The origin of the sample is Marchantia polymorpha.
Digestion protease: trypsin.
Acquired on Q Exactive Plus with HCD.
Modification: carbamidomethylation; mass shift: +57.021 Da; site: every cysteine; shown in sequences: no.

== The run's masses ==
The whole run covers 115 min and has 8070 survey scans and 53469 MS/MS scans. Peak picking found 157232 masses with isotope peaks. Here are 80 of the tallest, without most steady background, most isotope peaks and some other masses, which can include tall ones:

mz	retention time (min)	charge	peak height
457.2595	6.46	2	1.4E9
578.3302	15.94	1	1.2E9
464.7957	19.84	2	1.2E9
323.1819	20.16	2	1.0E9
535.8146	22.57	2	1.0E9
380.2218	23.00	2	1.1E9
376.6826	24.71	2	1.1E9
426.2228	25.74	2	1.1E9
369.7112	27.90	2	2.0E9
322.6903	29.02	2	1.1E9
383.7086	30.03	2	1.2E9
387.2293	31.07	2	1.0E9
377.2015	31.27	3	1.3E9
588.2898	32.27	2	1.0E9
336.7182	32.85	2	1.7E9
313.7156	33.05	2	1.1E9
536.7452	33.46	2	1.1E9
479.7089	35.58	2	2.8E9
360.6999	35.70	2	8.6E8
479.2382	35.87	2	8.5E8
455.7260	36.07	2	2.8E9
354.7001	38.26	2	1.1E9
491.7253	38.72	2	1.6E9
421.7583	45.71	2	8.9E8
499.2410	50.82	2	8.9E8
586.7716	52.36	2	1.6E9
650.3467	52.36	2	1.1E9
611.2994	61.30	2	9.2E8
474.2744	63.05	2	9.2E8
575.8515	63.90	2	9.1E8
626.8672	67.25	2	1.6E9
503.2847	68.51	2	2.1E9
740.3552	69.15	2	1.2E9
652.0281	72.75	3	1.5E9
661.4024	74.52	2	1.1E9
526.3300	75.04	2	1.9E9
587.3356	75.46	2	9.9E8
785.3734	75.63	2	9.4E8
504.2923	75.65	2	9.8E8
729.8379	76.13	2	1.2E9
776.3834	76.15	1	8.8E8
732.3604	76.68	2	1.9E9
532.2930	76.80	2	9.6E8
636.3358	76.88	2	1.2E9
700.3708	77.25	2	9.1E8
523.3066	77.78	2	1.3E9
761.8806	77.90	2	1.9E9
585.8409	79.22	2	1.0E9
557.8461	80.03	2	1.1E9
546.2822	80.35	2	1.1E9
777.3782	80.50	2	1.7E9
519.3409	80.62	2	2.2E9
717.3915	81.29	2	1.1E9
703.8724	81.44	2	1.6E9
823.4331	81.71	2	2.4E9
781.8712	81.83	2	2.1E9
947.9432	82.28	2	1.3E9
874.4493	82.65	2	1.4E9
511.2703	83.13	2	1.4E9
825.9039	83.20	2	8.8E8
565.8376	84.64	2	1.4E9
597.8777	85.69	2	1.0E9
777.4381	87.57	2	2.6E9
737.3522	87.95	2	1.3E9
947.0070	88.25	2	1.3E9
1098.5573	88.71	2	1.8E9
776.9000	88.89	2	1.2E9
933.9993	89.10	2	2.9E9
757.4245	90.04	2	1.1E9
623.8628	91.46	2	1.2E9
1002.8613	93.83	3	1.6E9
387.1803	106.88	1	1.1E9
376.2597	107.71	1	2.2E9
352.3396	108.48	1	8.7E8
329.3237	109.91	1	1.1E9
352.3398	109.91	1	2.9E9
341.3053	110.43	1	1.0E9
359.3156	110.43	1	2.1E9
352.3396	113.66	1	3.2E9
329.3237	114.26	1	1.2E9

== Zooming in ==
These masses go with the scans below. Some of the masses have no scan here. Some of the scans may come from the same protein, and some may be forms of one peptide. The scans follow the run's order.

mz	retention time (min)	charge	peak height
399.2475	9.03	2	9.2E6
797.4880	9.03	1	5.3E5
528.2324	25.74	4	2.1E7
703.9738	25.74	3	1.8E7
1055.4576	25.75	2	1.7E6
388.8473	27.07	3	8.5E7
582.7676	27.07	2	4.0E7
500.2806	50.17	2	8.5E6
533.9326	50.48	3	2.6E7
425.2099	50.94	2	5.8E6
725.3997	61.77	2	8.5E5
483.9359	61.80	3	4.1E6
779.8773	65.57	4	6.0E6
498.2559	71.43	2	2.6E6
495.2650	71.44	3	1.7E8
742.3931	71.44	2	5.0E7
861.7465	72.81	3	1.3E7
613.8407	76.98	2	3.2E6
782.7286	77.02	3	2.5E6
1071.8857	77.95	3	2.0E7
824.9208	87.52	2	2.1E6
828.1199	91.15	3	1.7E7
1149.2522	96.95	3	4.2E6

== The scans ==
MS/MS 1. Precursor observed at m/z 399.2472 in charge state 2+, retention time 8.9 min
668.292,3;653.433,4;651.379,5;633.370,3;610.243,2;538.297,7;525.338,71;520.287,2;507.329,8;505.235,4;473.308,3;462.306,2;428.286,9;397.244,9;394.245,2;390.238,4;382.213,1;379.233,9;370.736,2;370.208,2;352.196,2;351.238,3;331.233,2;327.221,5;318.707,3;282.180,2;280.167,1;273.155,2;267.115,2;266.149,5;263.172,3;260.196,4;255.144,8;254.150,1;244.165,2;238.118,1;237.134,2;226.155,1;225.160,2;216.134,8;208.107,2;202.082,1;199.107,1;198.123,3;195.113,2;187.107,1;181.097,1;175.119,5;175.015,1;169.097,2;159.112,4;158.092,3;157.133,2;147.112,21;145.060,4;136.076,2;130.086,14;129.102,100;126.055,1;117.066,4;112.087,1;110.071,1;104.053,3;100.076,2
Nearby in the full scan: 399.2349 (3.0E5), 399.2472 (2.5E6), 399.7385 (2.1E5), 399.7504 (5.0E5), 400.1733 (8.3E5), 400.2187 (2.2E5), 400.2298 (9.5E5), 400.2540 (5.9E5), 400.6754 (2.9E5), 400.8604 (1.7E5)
Assignment: GSKPPALK, 99%
Protein: Uncharacterized protein (MARPO_0081s0068, A0A2R6WKH0)
Fragment annotation: 129.102 (y1-H2O); 525.338 (y5); 147.112 (y1); 130.086 (y1-NH3); 428.286 (y4); 379.233 (internal PPAL); 255.144 (b3-H2O); 216.134 (internal SK); 538.297 (b6); 266.149 (internal PPA); 327.221 (y6++); 651.379 (b7); 653.433 (y6); 260.196 (y2); 117.066 (a2); 390.238 (parent-H2O++); 145.060 (b2); 263.172 (y5++); 318.707 (y6-NH3++); 198.123 (internal SK-H2O); 633.370 (b7-H2O); 370.736 (y7++); 520.287 (b6-H2O); 331.233 (y3); 282.180 (internal PAL); 169.097 (internal PA); 394.245 (internal KPPA); 352.196 (b4-H2O); 195.113 (internal PP); 370.208 (b4); 273.155 (b3); 226.155 (internal KP)

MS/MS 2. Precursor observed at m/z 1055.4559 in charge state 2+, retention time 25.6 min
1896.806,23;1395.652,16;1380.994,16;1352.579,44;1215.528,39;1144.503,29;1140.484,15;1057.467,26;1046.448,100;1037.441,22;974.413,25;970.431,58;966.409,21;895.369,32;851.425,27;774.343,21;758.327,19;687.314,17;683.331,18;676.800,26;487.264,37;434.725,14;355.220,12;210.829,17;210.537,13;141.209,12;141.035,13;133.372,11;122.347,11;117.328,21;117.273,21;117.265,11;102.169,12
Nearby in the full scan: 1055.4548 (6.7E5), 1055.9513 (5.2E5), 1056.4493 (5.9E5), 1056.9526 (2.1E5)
Assignment: EGEEAELHASSPGESSHSGGR, 90%
Protein: Uncharacterized protein (MARPO_0081s0068, A0A2R6WKH0)
Fragment annotation: 1046.448 (parent-H2O++); 970.431 (y10); 1352.579 (y14); 1215.528 (y13); 895.369 (b8); 1144.503 (y12); 676.800 (y14++); 1057.467 (y11); 966.409 (b9); 758.327 (b7); 687.314 (y7); 1140.484 (b11)

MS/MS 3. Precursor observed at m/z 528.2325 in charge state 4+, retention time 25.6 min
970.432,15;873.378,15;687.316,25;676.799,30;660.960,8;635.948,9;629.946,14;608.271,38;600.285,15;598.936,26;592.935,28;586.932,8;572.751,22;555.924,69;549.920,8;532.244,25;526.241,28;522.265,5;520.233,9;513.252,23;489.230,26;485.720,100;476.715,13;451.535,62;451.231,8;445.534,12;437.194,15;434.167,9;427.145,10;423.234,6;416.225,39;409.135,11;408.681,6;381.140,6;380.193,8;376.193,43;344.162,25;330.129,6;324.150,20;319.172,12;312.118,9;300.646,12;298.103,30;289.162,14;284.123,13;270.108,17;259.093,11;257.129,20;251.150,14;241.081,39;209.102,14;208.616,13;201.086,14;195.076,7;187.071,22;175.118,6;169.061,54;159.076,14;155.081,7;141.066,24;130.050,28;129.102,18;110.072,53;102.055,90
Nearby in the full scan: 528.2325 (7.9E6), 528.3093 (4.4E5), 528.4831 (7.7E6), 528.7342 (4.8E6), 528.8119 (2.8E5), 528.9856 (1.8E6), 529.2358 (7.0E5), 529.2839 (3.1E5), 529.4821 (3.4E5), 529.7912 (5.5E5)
The same neutral mass as scan 2, at another charge and at about the same time. Shared peaks include scan 2's y7, y10 and y14++.
Assignment: EGEEAELHASSPGESSHSGGR, 99%
Protein: Uncharacterized protein (MARPO_0081s0068, A0A2R6WKH0)
Fragment annotation: 485.720 (y10++); 102.055 (a1); 555.924 (y17+++); 451.535 (y14+++); 169.061 (b2-H2O); 110.072 (immonium H); 376.193 (y4); 241.081 (internal EE-H2O); 608.271 (y13++); 676.799 (y14++); 298.103 (b3-H2O); 489.230 (y15+++); 598.936 (y18+++); 532.244 (y16+++); 687.316 (y7); 344.162 (y7++); 513.252 (y5); 572.751 (y12++); 187.071 (b2); 257.129 (y5++); 324.150 (y10+++); 437.194 (y9++); 970.432 (y10); 600.285 (y6); 873.378 (y9); 251.150 (internal LH); 159.076 (a2); 201.086 (internal EA); 209.102 (internal HA); 289.162 (y3); 284.123 (internal PGE); 476.715 (y10-H2O++); 300.646 (y6++); 259.093 (internal EE); 427.145 (b4-H2O); 312.118 (internal EEA-H2O); 520.233 (y11-H2O++); 380.193 (internal ELH); 660.960 (y20+++); 451.231 (internal AELH); 155.081 (internal PG); 408.681 (y8++); 330.129 (internal EEA); 175.118 (y1)

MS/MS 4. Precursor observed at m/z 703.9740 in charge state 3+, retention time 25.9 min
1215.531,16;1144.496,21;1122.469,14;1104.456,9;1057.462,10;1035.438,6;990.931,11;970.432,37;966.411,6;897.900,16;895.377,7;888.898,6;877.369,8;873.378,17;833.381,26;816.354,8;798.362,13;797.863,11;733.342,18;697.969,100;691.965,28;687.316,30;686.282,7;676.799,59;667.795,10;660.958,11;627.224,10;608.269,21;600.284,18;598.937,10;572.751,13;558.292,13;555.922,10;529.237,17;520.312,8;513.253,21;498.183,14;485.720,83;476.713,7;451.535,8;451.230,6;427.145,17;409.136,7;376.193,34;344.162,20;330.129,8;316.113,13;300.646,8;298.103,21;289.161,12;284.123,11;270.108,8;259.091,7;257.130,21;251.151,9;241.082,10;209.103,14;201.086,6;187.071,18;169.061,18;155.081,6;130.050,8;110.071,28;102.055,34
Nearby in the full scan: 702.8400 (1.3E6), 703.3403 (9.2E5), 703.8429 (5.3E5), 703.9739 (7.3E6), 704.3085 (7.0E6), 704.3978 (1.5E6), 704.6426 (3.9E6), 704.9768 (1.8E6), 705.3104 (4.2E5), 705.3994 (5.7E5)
The same neutral mass as scan 3, in a different charge state and at about the same time. Recurring here: scan 3's y9, y10, y10++, y12++, y13++, y14++, y18+++ and y20+++.
Assignment: EGEEAELHASSPGESSHSGGR, 99%
Protein: Uncharacterized protein (MARPO_0081s0068, A0A2R6WKH0)
Fragment annotation: 697.969 (parent-H2O+++); 485.720 (y10++); 676.799 (y14++); 970.432 (y10); 102.055 (a1); 376.193 (y4); 687.316 (y7); 110.071 (immonium H); 833.381 (y17++); 1144.496 (y12); 298.103 (b3-H2O); 513.253 (y5); 608.269 (y13++); 257.130 (y5++); 344.162 (y7++); 169.061 (b2-H2O); 600.284 (y6); 733.342 (y15++); 187.071 (b2); 529.237 (y11++); 873.378 (y9); 427.145 (b4-H2O); 1215.531 (y13); 897.900 (y18++); 498.183 (b5-H2O); 1122.469 (b11-H2O); 209.103 (internal HA); 316.113 (b3); 798.362 (y16++ 13C); 572.751 (y12++); 289.161 (y3); 797.863 (y16++); 660.958 (y20+++); 284.123 (internal PGE); 990.931 (y20++); 1057.462 (y11); 241.082 (internal EE-H2O); 627.224 (b6-H2O); 667.795 (y14-H2O++); 598.937 (y18+++); 251.151 (internal LH); 300.646 (y6++); 330.129 (internal EEA); 877.369 (b8-H2O); 816.354 (y8); 259.091 (internal EE); 476.713 (y10-H2O++); 895.377 (b8); 201.086 (internal EA); 1035.438 (b10-H2O); 155.081 (internal PG); 888.898 (y18-H2O++); 966.411 (b9); 451.230 (internal AELH)

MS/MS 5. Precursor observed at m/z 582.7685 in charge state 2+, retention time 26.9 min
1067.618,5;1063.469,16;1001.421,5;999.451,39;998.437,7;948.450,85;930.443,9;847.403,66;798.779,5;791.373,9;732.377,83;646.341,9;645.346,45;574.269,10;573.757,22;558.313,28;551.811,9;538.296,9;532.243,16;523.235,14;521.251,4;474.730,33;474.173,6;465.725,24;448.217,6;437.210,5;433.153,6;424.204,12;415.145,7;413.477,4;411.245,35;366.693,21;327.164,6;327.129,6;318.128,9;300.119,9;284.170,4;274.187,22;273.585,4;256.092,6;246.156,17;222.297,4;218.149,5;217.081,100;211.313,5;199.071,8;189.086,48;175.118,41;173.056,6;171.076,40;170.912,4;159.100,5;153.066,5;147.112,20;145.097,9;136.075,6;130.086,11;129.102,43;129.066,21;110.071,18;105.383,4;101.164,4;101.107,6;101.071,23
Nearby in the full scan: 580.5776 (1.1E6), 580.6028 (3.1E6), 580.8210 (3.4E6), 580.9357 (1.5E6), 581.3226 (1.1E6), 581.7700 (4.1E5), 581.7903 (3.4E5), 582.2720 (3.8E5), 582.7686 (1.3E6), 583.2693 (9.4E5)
Assignment: TDTDSSFHVR, 99%
Protein: Uncharacterized protein (MARPO_0081s0068, A0A2R6WKH0)
Fragment annotation: 217.081 (b2); 948.450 (y8); 732.377 (y6); 847.403 (y7); 189.086 (a2); 645.346 (y5); 175.118 (y1); 411.245 (y3); 474.730 (y8++); 558.313 (y4); 465.725 (y8-H2O++); 274.187 (y2); 573.757 (parent-H2O++); 366.693 (y6++); 110.071 (immonium H); 1063.469 (y9); 532.243 (y9++); 523.235 (y9-H2O++); 424.204 (y7++); 318.128 (b3); 930.443 (y8-H2O); 300.119 (b3-H2O); 199.071 (b2-H2O); 415.145 (b4-H2O); 433.153 (b4)

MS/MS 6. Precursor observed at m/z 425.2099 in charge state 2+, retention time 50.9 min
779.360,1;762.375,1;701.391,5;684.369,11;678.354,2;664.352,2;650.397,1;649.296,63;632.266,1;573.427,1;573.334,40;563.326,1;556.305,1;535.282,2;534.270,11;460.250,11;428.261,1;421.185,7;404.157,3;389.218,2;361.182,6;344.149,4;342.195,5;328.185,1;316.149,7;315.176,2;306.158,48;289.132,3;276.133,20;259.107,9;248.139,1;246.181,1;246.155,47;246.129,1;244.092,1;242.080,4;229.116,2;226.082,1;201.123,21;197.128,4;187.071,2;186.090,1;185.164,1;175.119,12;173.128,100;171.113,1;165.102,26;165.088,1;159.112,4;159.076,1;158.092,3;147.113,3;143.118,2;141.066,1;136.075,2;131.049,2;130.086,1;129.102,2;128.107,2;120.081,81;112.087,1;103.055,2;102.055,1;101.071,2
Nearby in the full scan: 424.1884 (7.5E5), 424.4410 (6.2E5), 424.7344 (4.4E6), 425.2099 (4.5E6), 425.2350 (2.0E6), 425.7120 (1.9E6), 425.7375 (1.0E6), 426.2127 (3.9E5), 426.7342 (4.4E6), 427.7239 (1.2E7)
Assignment: SLDIDMR, 99%
Protein: Uncharacterized protein (MARPO_0081s0068, A0A2R6WKH0)
Fragment annotation: 173.128 (a2); 649.296 (y5); 306.158 (y2); 201.123 (b2); 175.119 (y1); 534.270 (y4); 421.185 (y3); 316.149 (b3); 158.092 (y1-NH3); 289.132 (y2-NH3); 404.157 (y3-NH3); 229.116 (internal LD); 112.087 (immonium R-NH3); 632.266 (y5-NH3); 762.375 (y6)

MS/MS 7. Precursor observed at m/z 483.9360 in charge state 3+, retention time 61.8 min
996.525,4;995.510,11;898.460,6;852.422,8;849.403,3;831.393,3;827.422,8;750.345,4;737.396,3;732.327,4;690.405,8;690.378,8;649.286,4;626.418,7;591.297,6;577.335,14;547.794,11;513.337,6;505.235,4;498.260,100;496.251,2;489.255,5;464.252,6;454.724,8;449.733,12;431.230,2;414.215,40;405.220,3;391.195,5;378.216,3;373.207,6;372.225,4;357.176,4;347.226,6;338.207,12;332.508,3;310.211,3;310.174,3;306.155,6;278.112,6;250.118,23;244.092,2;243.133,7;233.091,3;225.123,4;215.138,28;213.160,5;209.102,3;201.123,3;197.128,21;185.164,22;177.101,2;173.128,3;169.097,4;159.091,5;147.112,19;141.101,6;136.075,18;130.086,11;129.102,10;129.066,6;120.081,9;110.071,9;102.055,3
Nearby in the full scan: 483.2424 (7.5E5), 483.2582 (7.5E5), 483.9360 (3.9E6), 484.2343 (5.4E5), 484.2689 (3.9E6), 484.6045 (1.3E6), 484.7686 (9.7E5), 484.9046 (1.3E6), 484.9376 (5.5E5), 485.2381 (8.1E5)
Assignment: EILVPAHVEDTVK, 99%
Protein: a variant or close relative of Uncharacterized protein (MARPO_0081s0068, A0A2R6WKH0)
Fragment annotation: 498.260 (y9++); 414.215 (y7++); 215.138 (a2); 185.164 (internal LV-CO); 197.128 (internal VP); 147.112 (y1); 449.733 (y8++); 338.207 (b3-H2O); 547.794 (y10++); 130.086 (y1-NH3); 995.510 (y9); 129.102 (y1-H2O); 110.071 (immonium H); 827.422 (y7); 243.133 (b2); 898.460 (y8); 591.297 (y5); 347.226 (y3); 141.101 (internal PA-CO); 306.155 (internal PAH); 489.255 (y9-H2O++); 213.160 (internal LV); 169.097 (internal PA); 225.123 (b2-H2O); 405.220 (internal VPAH); 310.211 (internal LVP); 102.055 (a1); 173.128 (internal TV-CO); 201.123 (internal TV); 209.102 (internal AH)

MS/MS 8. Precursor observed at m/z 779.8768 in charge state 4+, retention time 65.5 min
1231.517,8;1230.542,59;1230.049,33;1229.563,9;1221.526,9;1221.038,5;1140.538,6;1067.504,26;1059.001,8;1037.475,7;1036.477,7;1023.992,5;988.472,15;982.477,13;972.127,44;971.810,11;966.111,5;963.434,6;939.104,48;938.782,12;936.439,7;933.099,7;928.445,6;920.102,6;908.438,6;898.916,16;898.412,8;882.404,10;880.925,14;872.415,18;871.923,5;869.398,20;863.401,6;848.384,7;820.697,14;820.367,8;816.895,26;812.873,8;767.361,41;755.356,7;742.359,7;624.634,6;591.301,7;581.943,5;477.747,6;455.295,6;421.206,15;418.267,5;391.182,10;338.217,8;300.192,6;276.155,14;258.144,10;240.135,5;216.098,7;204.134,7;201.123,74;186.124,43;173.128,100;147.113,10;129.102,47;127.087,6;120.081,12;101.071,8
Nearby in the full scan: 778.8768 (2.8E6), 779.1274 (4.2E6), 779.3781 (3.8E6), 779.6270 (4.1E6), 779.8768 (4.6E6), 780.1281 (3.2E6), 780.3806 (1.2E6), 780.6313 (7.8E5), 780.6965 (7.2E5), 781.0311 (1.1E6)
Assignment: GPEDEKNVISASQQVGTFGDKHEEDTLGK with an M+1 precursor, 90%
Protein: Uncharacterized protein (MARPO_0081s0068, A0A2R6WKH0)
Fragment annotation: 201.123 (y4-NH3++); 129.102 (y1-H2O); 186.124 (y2-H2O); 767.361 (y14++); 816.895 (y15++); 1067.504 (y20++); 869.398 (b8); 872.415 (y16-NH3++); 988.472 (y18++); 880.925 (y16++); 982.477 (b9); 120.081 (immonium F); 258.144 (y5-H2O++); 147.113 (y1); 1059.001 (y20-NH3++); 101.071 (immonium Q); 204.134 (y2); 936.439 (y17-NH3++); 742.359 (b14++); 300.192 (y3-NH3); 928.445 (y8); 127.087 (a2); 455.295 (internal KNVI); 1140.538 (b11); 1023.992 (y19++); 418.267 (y4); 871.923 (y16-H2O++)

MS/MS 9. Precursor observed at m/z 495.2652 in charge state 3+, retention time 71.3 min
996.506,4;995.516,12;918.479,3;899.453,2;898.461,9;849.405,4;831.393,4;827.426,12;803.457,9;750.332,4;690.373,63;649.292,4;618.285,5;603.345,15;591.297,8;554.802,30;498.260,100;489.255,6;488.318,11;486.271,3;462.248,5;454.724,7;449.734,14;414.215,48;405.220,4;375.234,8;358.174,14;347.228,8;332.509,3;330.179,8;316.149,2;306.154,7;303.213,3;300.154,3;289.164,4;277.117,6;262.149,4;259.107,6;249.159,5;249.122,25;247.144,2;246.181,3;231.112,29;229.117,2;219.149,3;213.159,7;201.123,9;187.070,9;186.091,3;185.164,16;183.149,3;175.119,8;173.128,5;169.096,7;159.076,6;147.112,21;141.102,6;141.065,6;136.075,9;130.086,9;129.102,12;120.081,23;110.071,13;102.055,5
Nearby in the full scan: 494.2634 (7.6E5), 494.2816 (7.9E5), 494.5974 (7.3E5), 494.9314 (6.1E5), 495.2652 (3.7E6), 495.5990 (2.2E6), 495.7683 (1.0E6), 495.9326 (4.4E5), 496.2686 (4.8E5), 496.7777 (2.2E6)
Assignment: EFVLPAHVEDTVK, 99%
Protein: a variant or close relative of Uncharacterized protein (MARPO_0081s0068, A0A2R6WKH0)
Fragment annotation: 498.260 (y9++); 414.215 (y7++); 554.802 (y10++); 249.122 (a2); 120.081 (immonium F); 147.112 (y1); 185.164 (internal VL-CO); 449.734 (y8++); 358.174 (b3-H2O); 110.071 (immonium H); 827.426 (y7); 129.102 (y1-H2O); 995.516 (y9); 130.086 (y1-NH3); 201.123 (internal TV); 898.461 (y8); 347.228 (y3); 591.297 (y5); 306.154 (internal PAH); 169.096 (internal PA); 213.159 (internal VL); 489.255 (parent-H2O+++); 259.107 (b2-H2O); 141.102 (internal PA-CO); 277.117 (b2); 102.055 (a1); 173.128 (internal TV-CO); 649.292 (internal PAHVED); 219.149 (internal FV-CO); 246.181 (y2); 229.117 (internal VE); 316.149 (internal DTV); 247.144 (internal FV)

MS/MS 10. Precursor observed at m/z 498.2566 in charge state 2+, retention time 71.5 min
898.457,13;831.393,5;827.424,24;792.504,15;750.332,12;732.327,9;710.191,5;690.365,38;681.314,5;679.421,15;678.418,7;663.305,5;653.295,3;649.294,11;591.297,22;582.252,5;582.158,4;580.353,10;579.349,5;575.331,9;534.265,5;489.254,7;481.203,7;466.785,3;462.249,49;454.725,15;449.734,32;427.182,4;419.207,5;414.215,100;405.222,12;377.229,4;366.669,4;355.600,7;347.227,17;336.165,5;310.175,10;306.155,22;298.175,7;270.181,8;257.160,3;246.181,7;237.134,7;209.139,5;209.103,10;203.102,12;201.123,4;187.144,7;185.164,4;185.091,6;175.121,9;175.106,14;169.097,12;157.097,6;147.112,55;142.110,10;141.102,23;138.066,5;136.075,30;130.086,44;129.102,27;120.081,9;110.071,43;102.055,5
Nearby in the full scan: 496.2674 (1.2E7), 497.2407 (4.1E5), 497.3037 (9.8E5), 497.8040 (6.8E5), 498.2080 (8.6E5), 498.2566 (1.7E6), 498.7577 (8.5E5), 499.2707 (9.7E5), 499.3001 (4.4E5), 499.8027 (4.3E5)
Compared with scan 7, this peptide measures about 454.29 Da lighter. Shared peaks include that scan's y1, y3, y5, y7, y7++, y8 and y8++.
Assignment: PAHVEDTVK, 90%
Protein: a variant or close relative of Uncharacterized protein (MARPO_0081s0068, A0A2R6WKH0)
Fragment annotation: 414.215 (y7++); 147.112 (y1); 130.086 (y1-NH3); 110.071 (immonium H); 690.365 (y6); 449.734 (y8++); 129.102 (y1-H2O); 827.424 (y7); 141.102 (a2); 591.297 (y5); 306.155 (b3); 347.227 (y3); 898.457 (y8); 169.097 (b2); 405.222 (b4); 649.294 (b6); 209.103 (internal AH); 732.327 (b7-H2O); 237.134 (internal HV); 481.203 (internal HVED); 246.181 (y2); 489.254 (parent-H2O++); 209.139 (internal HV-CO); 102.055 (immonium E); 831.393 (b8-H2O); 534.265 (b5); 201.123 (internal TV); 366.669 (b7-H2O++); 377.229 (a4)

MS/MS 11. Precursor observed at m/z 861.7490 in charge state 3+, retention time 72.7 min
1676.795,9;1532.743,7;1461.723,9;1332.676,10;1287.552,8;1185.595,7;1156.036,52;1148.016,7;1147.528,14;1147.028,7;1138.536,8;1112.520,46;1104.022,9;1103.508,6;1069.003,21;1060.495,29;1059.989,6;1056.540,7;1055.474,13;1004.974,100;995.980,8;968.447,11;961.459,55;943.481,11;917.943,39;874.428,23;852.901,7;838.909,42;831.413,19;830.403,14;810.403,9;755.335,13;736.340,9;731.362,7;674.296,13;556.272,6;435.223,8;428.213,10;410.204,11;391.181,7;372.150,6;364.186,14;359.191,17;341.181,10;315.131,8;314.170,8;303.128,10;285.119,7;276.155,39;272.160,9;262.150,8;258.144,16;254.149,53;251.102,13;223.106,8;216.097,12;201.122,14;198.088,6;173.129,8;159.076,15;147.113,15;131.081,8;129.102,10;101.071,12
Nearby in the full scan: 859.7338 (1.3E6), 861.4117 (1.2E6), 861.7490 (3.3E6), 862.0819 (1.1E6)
Assignment: GTLSSQSSSAGSAEFEIIRGPEDEK with an M+1 precursor, 99%
Protein: Uncharacterized protein (MARPO_0081s0068, A0A2R6WKH0)
Fragment annotation: 1004.974 (y19++); 961.459 (y18++); 254.149 (b3-H2O); 1156.036 (y22++); 1112.520 (y21++); 838.909 (y15++); 276.155 (y2); 917.943 (y17++); 1060.495 (y20-NH3++); 874.428 (y16++); 1069.003 (y20++); 831.413 (y7 13C); 359.191 (b4); 258.144 (y2-H2O); 159.076 (b2); 147.113 (y1); 1147.528 (y22-NH3++); 830.403 (y7); 201.122 (internal LS); 674.296 (y6); 216.097 (internal SQ); 101.071 (immonium Q); 943.481 (y8); 341.181 (b4-H2O); 1332.676 (y11); 428.213 (b5-H2O); 129.102 (y1-H2O); 303.128 (internal SSQ); 1461.723 (y12); 1676.795 (y15); 272.160 (b3); 810.403 (y14++); 131.081 (a2); 173.129 (internal LS-CO); 1147.028 (y22-H2O++); 391.181 (y3); 285.119 (internal SSQ-H2O); 1532.743 (y13); 731.362 (y12++); 1059.989 (y20-H2O++); 556.272 (b6-H2O); 198.088 (internal SQ-H2O)

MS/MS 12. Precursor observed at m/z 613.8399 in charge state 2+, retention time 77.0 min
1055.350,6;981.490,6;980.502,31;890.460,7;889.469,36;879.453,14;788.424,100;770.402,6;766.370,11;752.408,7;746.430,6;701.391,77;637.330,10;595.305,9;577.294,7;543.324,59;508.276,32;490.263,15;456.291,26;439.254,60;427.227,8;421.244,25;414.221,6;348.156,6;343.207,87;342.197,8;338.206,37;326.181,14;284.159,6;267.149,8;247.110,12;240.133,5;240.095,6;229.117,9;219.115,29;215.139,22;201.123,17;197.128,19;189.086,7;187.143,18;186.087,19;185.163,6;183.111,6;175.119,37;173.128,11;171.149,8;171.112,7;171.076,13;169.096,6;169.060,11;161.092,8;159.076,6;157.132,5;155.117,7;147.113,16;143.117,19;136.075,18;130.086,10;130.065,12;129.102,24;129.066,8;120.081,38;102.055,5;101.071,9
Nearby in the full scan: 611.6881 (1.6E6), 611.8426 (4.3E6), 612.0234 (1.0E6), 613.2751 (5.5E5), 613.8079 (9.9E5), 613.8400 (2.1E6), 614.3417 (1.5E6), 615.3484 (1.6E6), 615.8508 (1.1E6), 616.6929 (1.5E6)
Assignment: [Gln->pyro-Glu]-QILTSSASLPAR, 99%
Protein: Uncharacterized protein (MARPO_0081s0068, A0A2R6WKH0)
Fragment annotation: 788.424 (y8); 343.207 (y3); 701.391 (y7); 439.254 (b4); 543.324 (y5); 175.119 (y1); 338.206 (b3); 889.469 (y9); 508.276 (b5-H2O); 456.291 (y4); 421.244 (b4-H2O); 215.139 (internal LT); 197.128 (a2); 187.143 (internal LT-CO); 201.123 (internal SL); 326.181 (y3-NH3); 171.076 (internal TS-H2O); 173.128 (internal SL-CO); 101.071 (immonium Q); 595.305 (b6-H2O); 342.197 (y7-H2O++); 161.092 (internal TS-CO); 189.086 (internal TS); 183.111 (internal SL-H2O); 159.076 (internal SA); 169.096 (internal PA)

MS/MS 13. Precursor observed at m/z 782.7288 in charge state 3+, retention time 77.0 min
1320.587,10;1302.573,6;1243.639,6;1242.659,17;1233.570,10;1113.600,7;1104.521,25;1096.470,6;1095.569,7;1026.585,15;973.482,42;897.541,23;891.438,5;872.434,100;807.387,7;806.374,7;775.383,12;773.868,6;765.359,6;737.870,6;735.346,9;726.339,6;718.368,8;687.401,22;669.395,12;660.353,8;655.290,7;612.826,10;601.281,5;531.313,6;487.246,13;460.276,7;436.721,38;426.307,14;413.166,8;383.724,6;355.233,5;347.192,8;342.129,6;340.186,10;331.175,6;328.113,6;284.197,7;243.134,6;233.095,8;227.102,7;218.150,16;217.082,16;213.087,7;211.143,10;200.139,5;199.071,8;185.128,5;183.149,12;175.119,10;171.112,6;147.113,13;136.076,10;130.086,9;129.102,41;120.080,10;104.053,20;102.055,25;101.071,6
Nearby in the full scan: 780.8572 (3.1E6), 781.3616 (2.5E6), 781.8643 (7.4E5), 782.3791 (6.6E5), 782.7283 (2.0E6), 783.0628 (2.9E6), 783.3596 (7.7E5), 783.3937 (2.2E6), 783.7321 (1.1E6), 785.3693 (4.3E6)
Assignment: KIAISSSPIESEMTPDEALEAK, 99%
Protein: Uncharacterized protein (MARPO_0081s0068, A0A2R6WKH0)
Fragment annotation: 872.434 (y8); 973.482 (y9); 129.102 (y1-H2O); 436.721 (y8++); 1104.521 (y10); 102.055 (immonium E); 897.541 (b9); 687.401 (b7); 104.053 (immonium M); 1242.659 (b12); 218.150 (y2); 217.082 (internal ES); 1026.585 (b10); 426.307 (b4); 147.113 (y1); 487.246 (y9++); 775.383 (y7); 183.149 (internal PI-CO); 669.395 (b7-H2O); 211.143 (internal PI); 1233.570 (y11); 340.186 (internal PIE); 1320.587 (y12); 612.826 (b12-H2O++); 130.086 (y1-NH3); 233.095 (internal MT); 413.166 (internal PDEA); 660.353 (y6); 347.192 (y3); 199.071 (internal ES-H2O); 460.276 (y4); 1113.600 (b11); 655.290 (internal PDEALE); 213.087 (internal PD); 531.313 (y5); 737.870 (b14++); 1302.573 (y12-H2O); 342.129 (internal PDE); 383.724 (b8-H2O++); 243.134 (internal IE); 185.128 (internal IA); 200.139 (y2-H2O)

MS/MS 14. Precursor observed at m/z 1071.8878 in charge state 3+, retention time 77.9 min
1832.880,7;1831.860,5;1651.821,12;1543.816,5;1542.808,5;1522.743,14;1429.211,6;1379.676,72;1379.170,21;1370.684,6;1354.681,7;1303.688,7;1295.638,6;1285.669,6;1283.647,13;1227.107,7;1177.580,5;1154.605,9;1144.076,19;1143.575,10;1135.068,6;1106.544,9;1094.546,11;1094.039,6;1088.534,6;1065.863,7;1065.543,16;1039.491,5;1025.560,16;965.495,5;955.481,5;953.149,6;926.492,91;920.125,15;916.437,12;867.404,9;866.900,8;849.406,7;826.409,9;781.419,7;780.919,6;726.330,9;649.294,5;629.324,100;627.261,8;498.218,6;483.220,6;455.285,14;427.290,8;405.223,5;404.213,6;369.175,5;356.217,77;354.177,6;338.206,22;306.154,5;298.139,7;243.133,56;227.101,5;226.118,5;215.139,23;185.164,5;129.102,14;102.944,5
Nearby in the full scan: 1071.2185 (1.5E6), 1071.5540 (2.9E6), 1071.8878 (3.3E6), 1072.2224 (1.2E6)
Assignment: EILVPAHVEDTVKEPEAAEEVPSIPQQEK with an M+2 precursor, 90%
Protein: a variant or close relative of Uncharacterized protein (MARPO_0081s0068, A0A2R6WKH0)
Fragment annotation: 629.324 (y5); 926.492 (y8); 356.217 (b3); 1379.676 (y25++ 13C); 243.133 (b2); 215.139 (a2); 338.206 (b3-H2O); 1379.170 (y25++); 1144.076 (b21++ 13C); 1065.543 (parent-NH3+++); 1025.560 (y9); 455.285 (b4); 129.102 (y1-H2O); 1283.647 (y11); 1651.821 (y15); 1094.546 (b20++ 13C); 1143.575 (b21++); 826.409 (y15++); 1154.605 (y10); 427.290 (a4); 627.261 (internal PEAAEE); 298.139 (internal PEA); 1227.107 (b23-NH3++); 1303.688 (b12); 1354.681 (y12); 781.419 (b14++ 13C); 1285.669 (b12-H2O); 780.919 (b14++); 483.220 (internal PQQE); 1094.039 (b20++); 354.177 (internal PQQ); 498.218 (internal PEAAE); 1135.068 (b21-NH3++); 404.213 (y3); 306.154 (internal PAH); 227.101 (internal EP); 1543.816 (b14-H2O 13C); 405.223 (internal VPAH); 1542.808 (b14-H2O); 226.118 (internal PQ); 649.294 (internal PAHVED); 369.175 (internal PEAA)

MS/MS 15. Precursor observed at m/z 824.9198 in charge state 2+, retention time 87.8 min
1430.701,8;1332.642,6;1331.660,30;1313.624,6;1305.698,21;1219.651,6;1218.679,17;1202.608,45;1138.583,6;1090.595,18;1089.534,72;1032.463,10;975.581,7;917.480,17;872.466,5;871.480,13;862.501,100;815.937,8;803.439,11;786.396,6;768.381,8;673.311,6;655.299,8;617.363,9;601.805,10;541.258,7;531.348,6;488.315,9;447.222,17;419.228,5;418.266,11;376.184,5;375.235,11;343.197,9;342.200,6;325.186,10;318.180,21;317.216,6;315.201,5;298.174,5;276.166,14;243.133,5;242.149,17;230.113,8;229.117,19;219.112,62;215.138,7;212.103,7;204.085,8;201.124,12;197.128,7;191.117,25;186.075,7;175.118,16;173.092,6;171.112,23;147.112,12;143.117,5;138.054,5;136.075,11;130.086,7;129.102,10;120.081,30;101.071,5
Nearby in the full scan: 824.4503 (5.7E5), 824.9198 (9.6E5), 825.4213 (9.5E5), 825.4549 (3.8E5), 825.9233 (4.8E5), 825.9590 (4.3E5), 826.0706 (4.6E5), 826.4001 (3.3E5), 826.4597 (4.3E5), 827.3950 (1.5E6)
Assignment: AFVELGDNWELVTR, 99%
Protein: Uncharacterized protein (MARPO_0081s0068, A0A2R6WKH0)
Fragment annotation: 1089.534 (y9); 219.112 (b2); 1202.608 (y10); 1331.660 (y11); 120.081 (immonium F); 191.117 (a2); 318.180 (b3); 229.117 (internal VE); 917.480 (y7); 447.222 (b4); 175.118 (y1); 276.166 (y2); 201.124 (internal VT); 803.439 (y6); 375.235 (y3); 601.805 (y10++); 1032.463 (b9); 617.363 (y5); 488.315 (y4); 1430.701 (y12); 215.138 (internal EL-CO); 1313.624 (y11-H2O); 342.200 (internal VEL); 243.133 (internal EL); 376.184 (internal FVE); 419.228 (a4)
Probable second peptide in the scan: LGATSEGGIPSFLTGLK (2+), giving 147.112 (y1); 171.112 (b2); 242.149 (b3); 317.216 (y3); 343.197 (b4); 418.266 (y4); 531.348 (y5); 673.311 (b8); 786.396 (b9); 862.501 (y8); 975.581 (y9); 1305.698 (y13)

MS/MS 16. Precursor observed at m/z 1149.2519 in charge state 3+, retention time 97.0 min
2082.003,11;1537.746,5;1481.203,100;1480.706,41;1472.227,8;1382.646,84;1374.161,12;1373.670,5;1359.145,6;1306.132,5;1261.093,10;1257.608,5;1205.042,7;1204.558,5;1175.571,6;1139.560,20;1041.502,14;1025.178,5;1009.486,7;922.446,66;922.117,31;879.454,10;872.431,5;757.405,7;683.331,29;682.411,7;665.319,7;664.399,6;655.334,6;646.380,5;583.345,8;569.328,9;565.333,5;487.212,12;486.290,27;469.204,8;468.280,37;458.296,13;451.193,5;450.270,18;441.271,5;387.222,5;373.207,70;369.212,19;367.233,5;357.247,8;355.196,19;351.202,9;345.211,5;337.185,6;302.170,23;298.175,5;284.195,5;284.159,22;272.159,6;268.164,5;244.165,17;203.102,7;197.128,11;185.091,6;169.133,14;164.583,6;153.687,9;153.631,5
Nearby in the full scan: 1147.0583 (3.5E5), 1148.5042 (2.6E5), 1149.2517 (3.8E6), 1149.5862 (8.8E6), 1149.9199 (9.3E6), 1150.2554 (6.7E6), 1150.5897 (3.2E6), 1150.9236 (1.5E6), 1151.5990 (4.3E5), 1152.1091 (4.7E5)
Assignment: TTVALPVPGSSSAPVPLEEVQETFHDAAEELPK, 90%
Protein: Uncharacterized protein (MARPO_0081s0068, A0A2R6WKH0)
Fragment annotation: 373.207 (b4); 468.280 (b5-H2O); 486.290 (b5); 302.170 (b3); 284.159 (b3-H2O); 1139.560 (y20++); 355.196 (b4-H2O); 244.165 (y2); 1041.502 (y18++); 169.133 (internal PV-CO); 458.296 (a5); 487.212 (internal PGSSSA); 1374.161 (y26-NH3++); 197.128 (internal PV); 2082.003 (y18); 351.202 (internal PVPG); 583.345 (b6); 357.247 (y3); 203.102 (b2); 757.405 (y7); 1009.486 (y9); 682.411 (b7); 185.091 (b2-H2O); 272.159 (internal TVA); 664.399 (b7-H2O); 1257.608 (y11); 1373.670 (y26-H2O++); 345.211 (a4); 872.431 (y8); 268.164 (internal APV); 284.195 (internal VAL); 565.333 (b6-H2O)

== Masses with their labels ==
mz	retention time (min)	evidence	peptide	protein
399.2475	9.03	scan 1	GSKPPALK	Uncharacterized protein (A0A2R6WKH0)
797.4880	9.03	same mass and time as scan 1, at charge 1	GSKPPALK	Uncharacterized protein (A0A2R6WKH0)
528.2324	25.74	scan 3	EGEEAELHASSPGESSHSGGR	Uncharacterized protein (A0A2R6WKH0)
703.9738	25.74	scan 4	EGEEAELHASSPGESSHSGGR	Uncharacterized protein (A0A2R6WKH0)
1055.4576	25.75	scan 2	EGEEAELHASSPGESSHSGGR	Uncharacterized protein (A0A2R6WKH0)
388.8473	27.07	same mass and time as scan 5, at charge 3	TDTDSSFHVR	Uncharacterized protein (A0A2R6WKH0)
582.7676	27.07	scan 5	TDTDSSFHVR	Uncharacterized protein (A0A2R6WKH0)
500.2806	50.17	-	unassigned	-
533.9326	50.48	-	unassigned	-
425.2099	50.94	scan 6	SLDIDMR	Uncharacterized protein (A0A2R6WKH0)
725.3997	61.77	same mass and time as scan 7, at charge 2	EILVPAHVEDTVK	a variant or close relative of Uncharacterized protein (A0A2R6WKH0)
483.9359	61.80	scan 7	EILVPAHVEDTVK	a variant or close relative of Uncharacterized protein (A0A2R6WKH0)
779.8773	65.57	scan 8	GPEDEKNVISASQQVGTFGDKHEEDTLGK with an M+1 precursor	Uncharacterized protein (A0A2R6WKH0)
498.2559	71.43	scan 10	PAHVEDTVK	a variant or close relative of Uncharacterized protein (A0A2R6WKH0)
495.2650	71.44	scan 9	EFVLPAHVEDTVK	a variant or close relative of Uncharacterized protein (A0A2R6WKH0)
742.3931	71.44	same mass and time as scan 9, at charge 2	EFVLPAHVEDTVK	a variant or close relative of Uncharacterized protein (A0A2R6WKH0)
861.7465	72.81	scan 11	GTLSSQSSSAGSAEFEIIRGPEDEK with an M+1 precursor	Uncharacterized protein (A0A2R6WKH0)
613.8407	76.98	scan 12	[Gln->pyro-Glu]-QILTSSASLPAR	Uncharacterized protein (A0A2R6WKH0)
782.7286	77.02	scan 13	KIAISSSPIESEMTPDEALEAK	Uncharacterized protein (A0A2R6WKH0)
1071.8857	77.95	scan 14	EILVPAHVEDTVKEPEAAEEVPSIPQQEK with an M+2 precursor	a variant or close relative of Uncharacterized protein (A0A2R6WKH0)
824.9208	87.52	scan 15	AFVELGDNWELVTR	Uncharacterized protein (A0A2R6WKH0)
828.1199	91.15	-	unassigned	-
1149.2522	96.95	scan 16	TTVALPVPGSSSAPVPLEEVQETFHDAAEELPK	Uncharacterized protein (A0A2R6WKH0)

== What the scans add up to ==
- Scans 1, 2, 3, 4, 5, 6, 7, 8, 9, 10, 11, 12, 13, 14, 15 and 16: 14 peptides of Uncharacterized protein (MARPO_0081s0068, A0A2R6WKH0) or of its close relatives.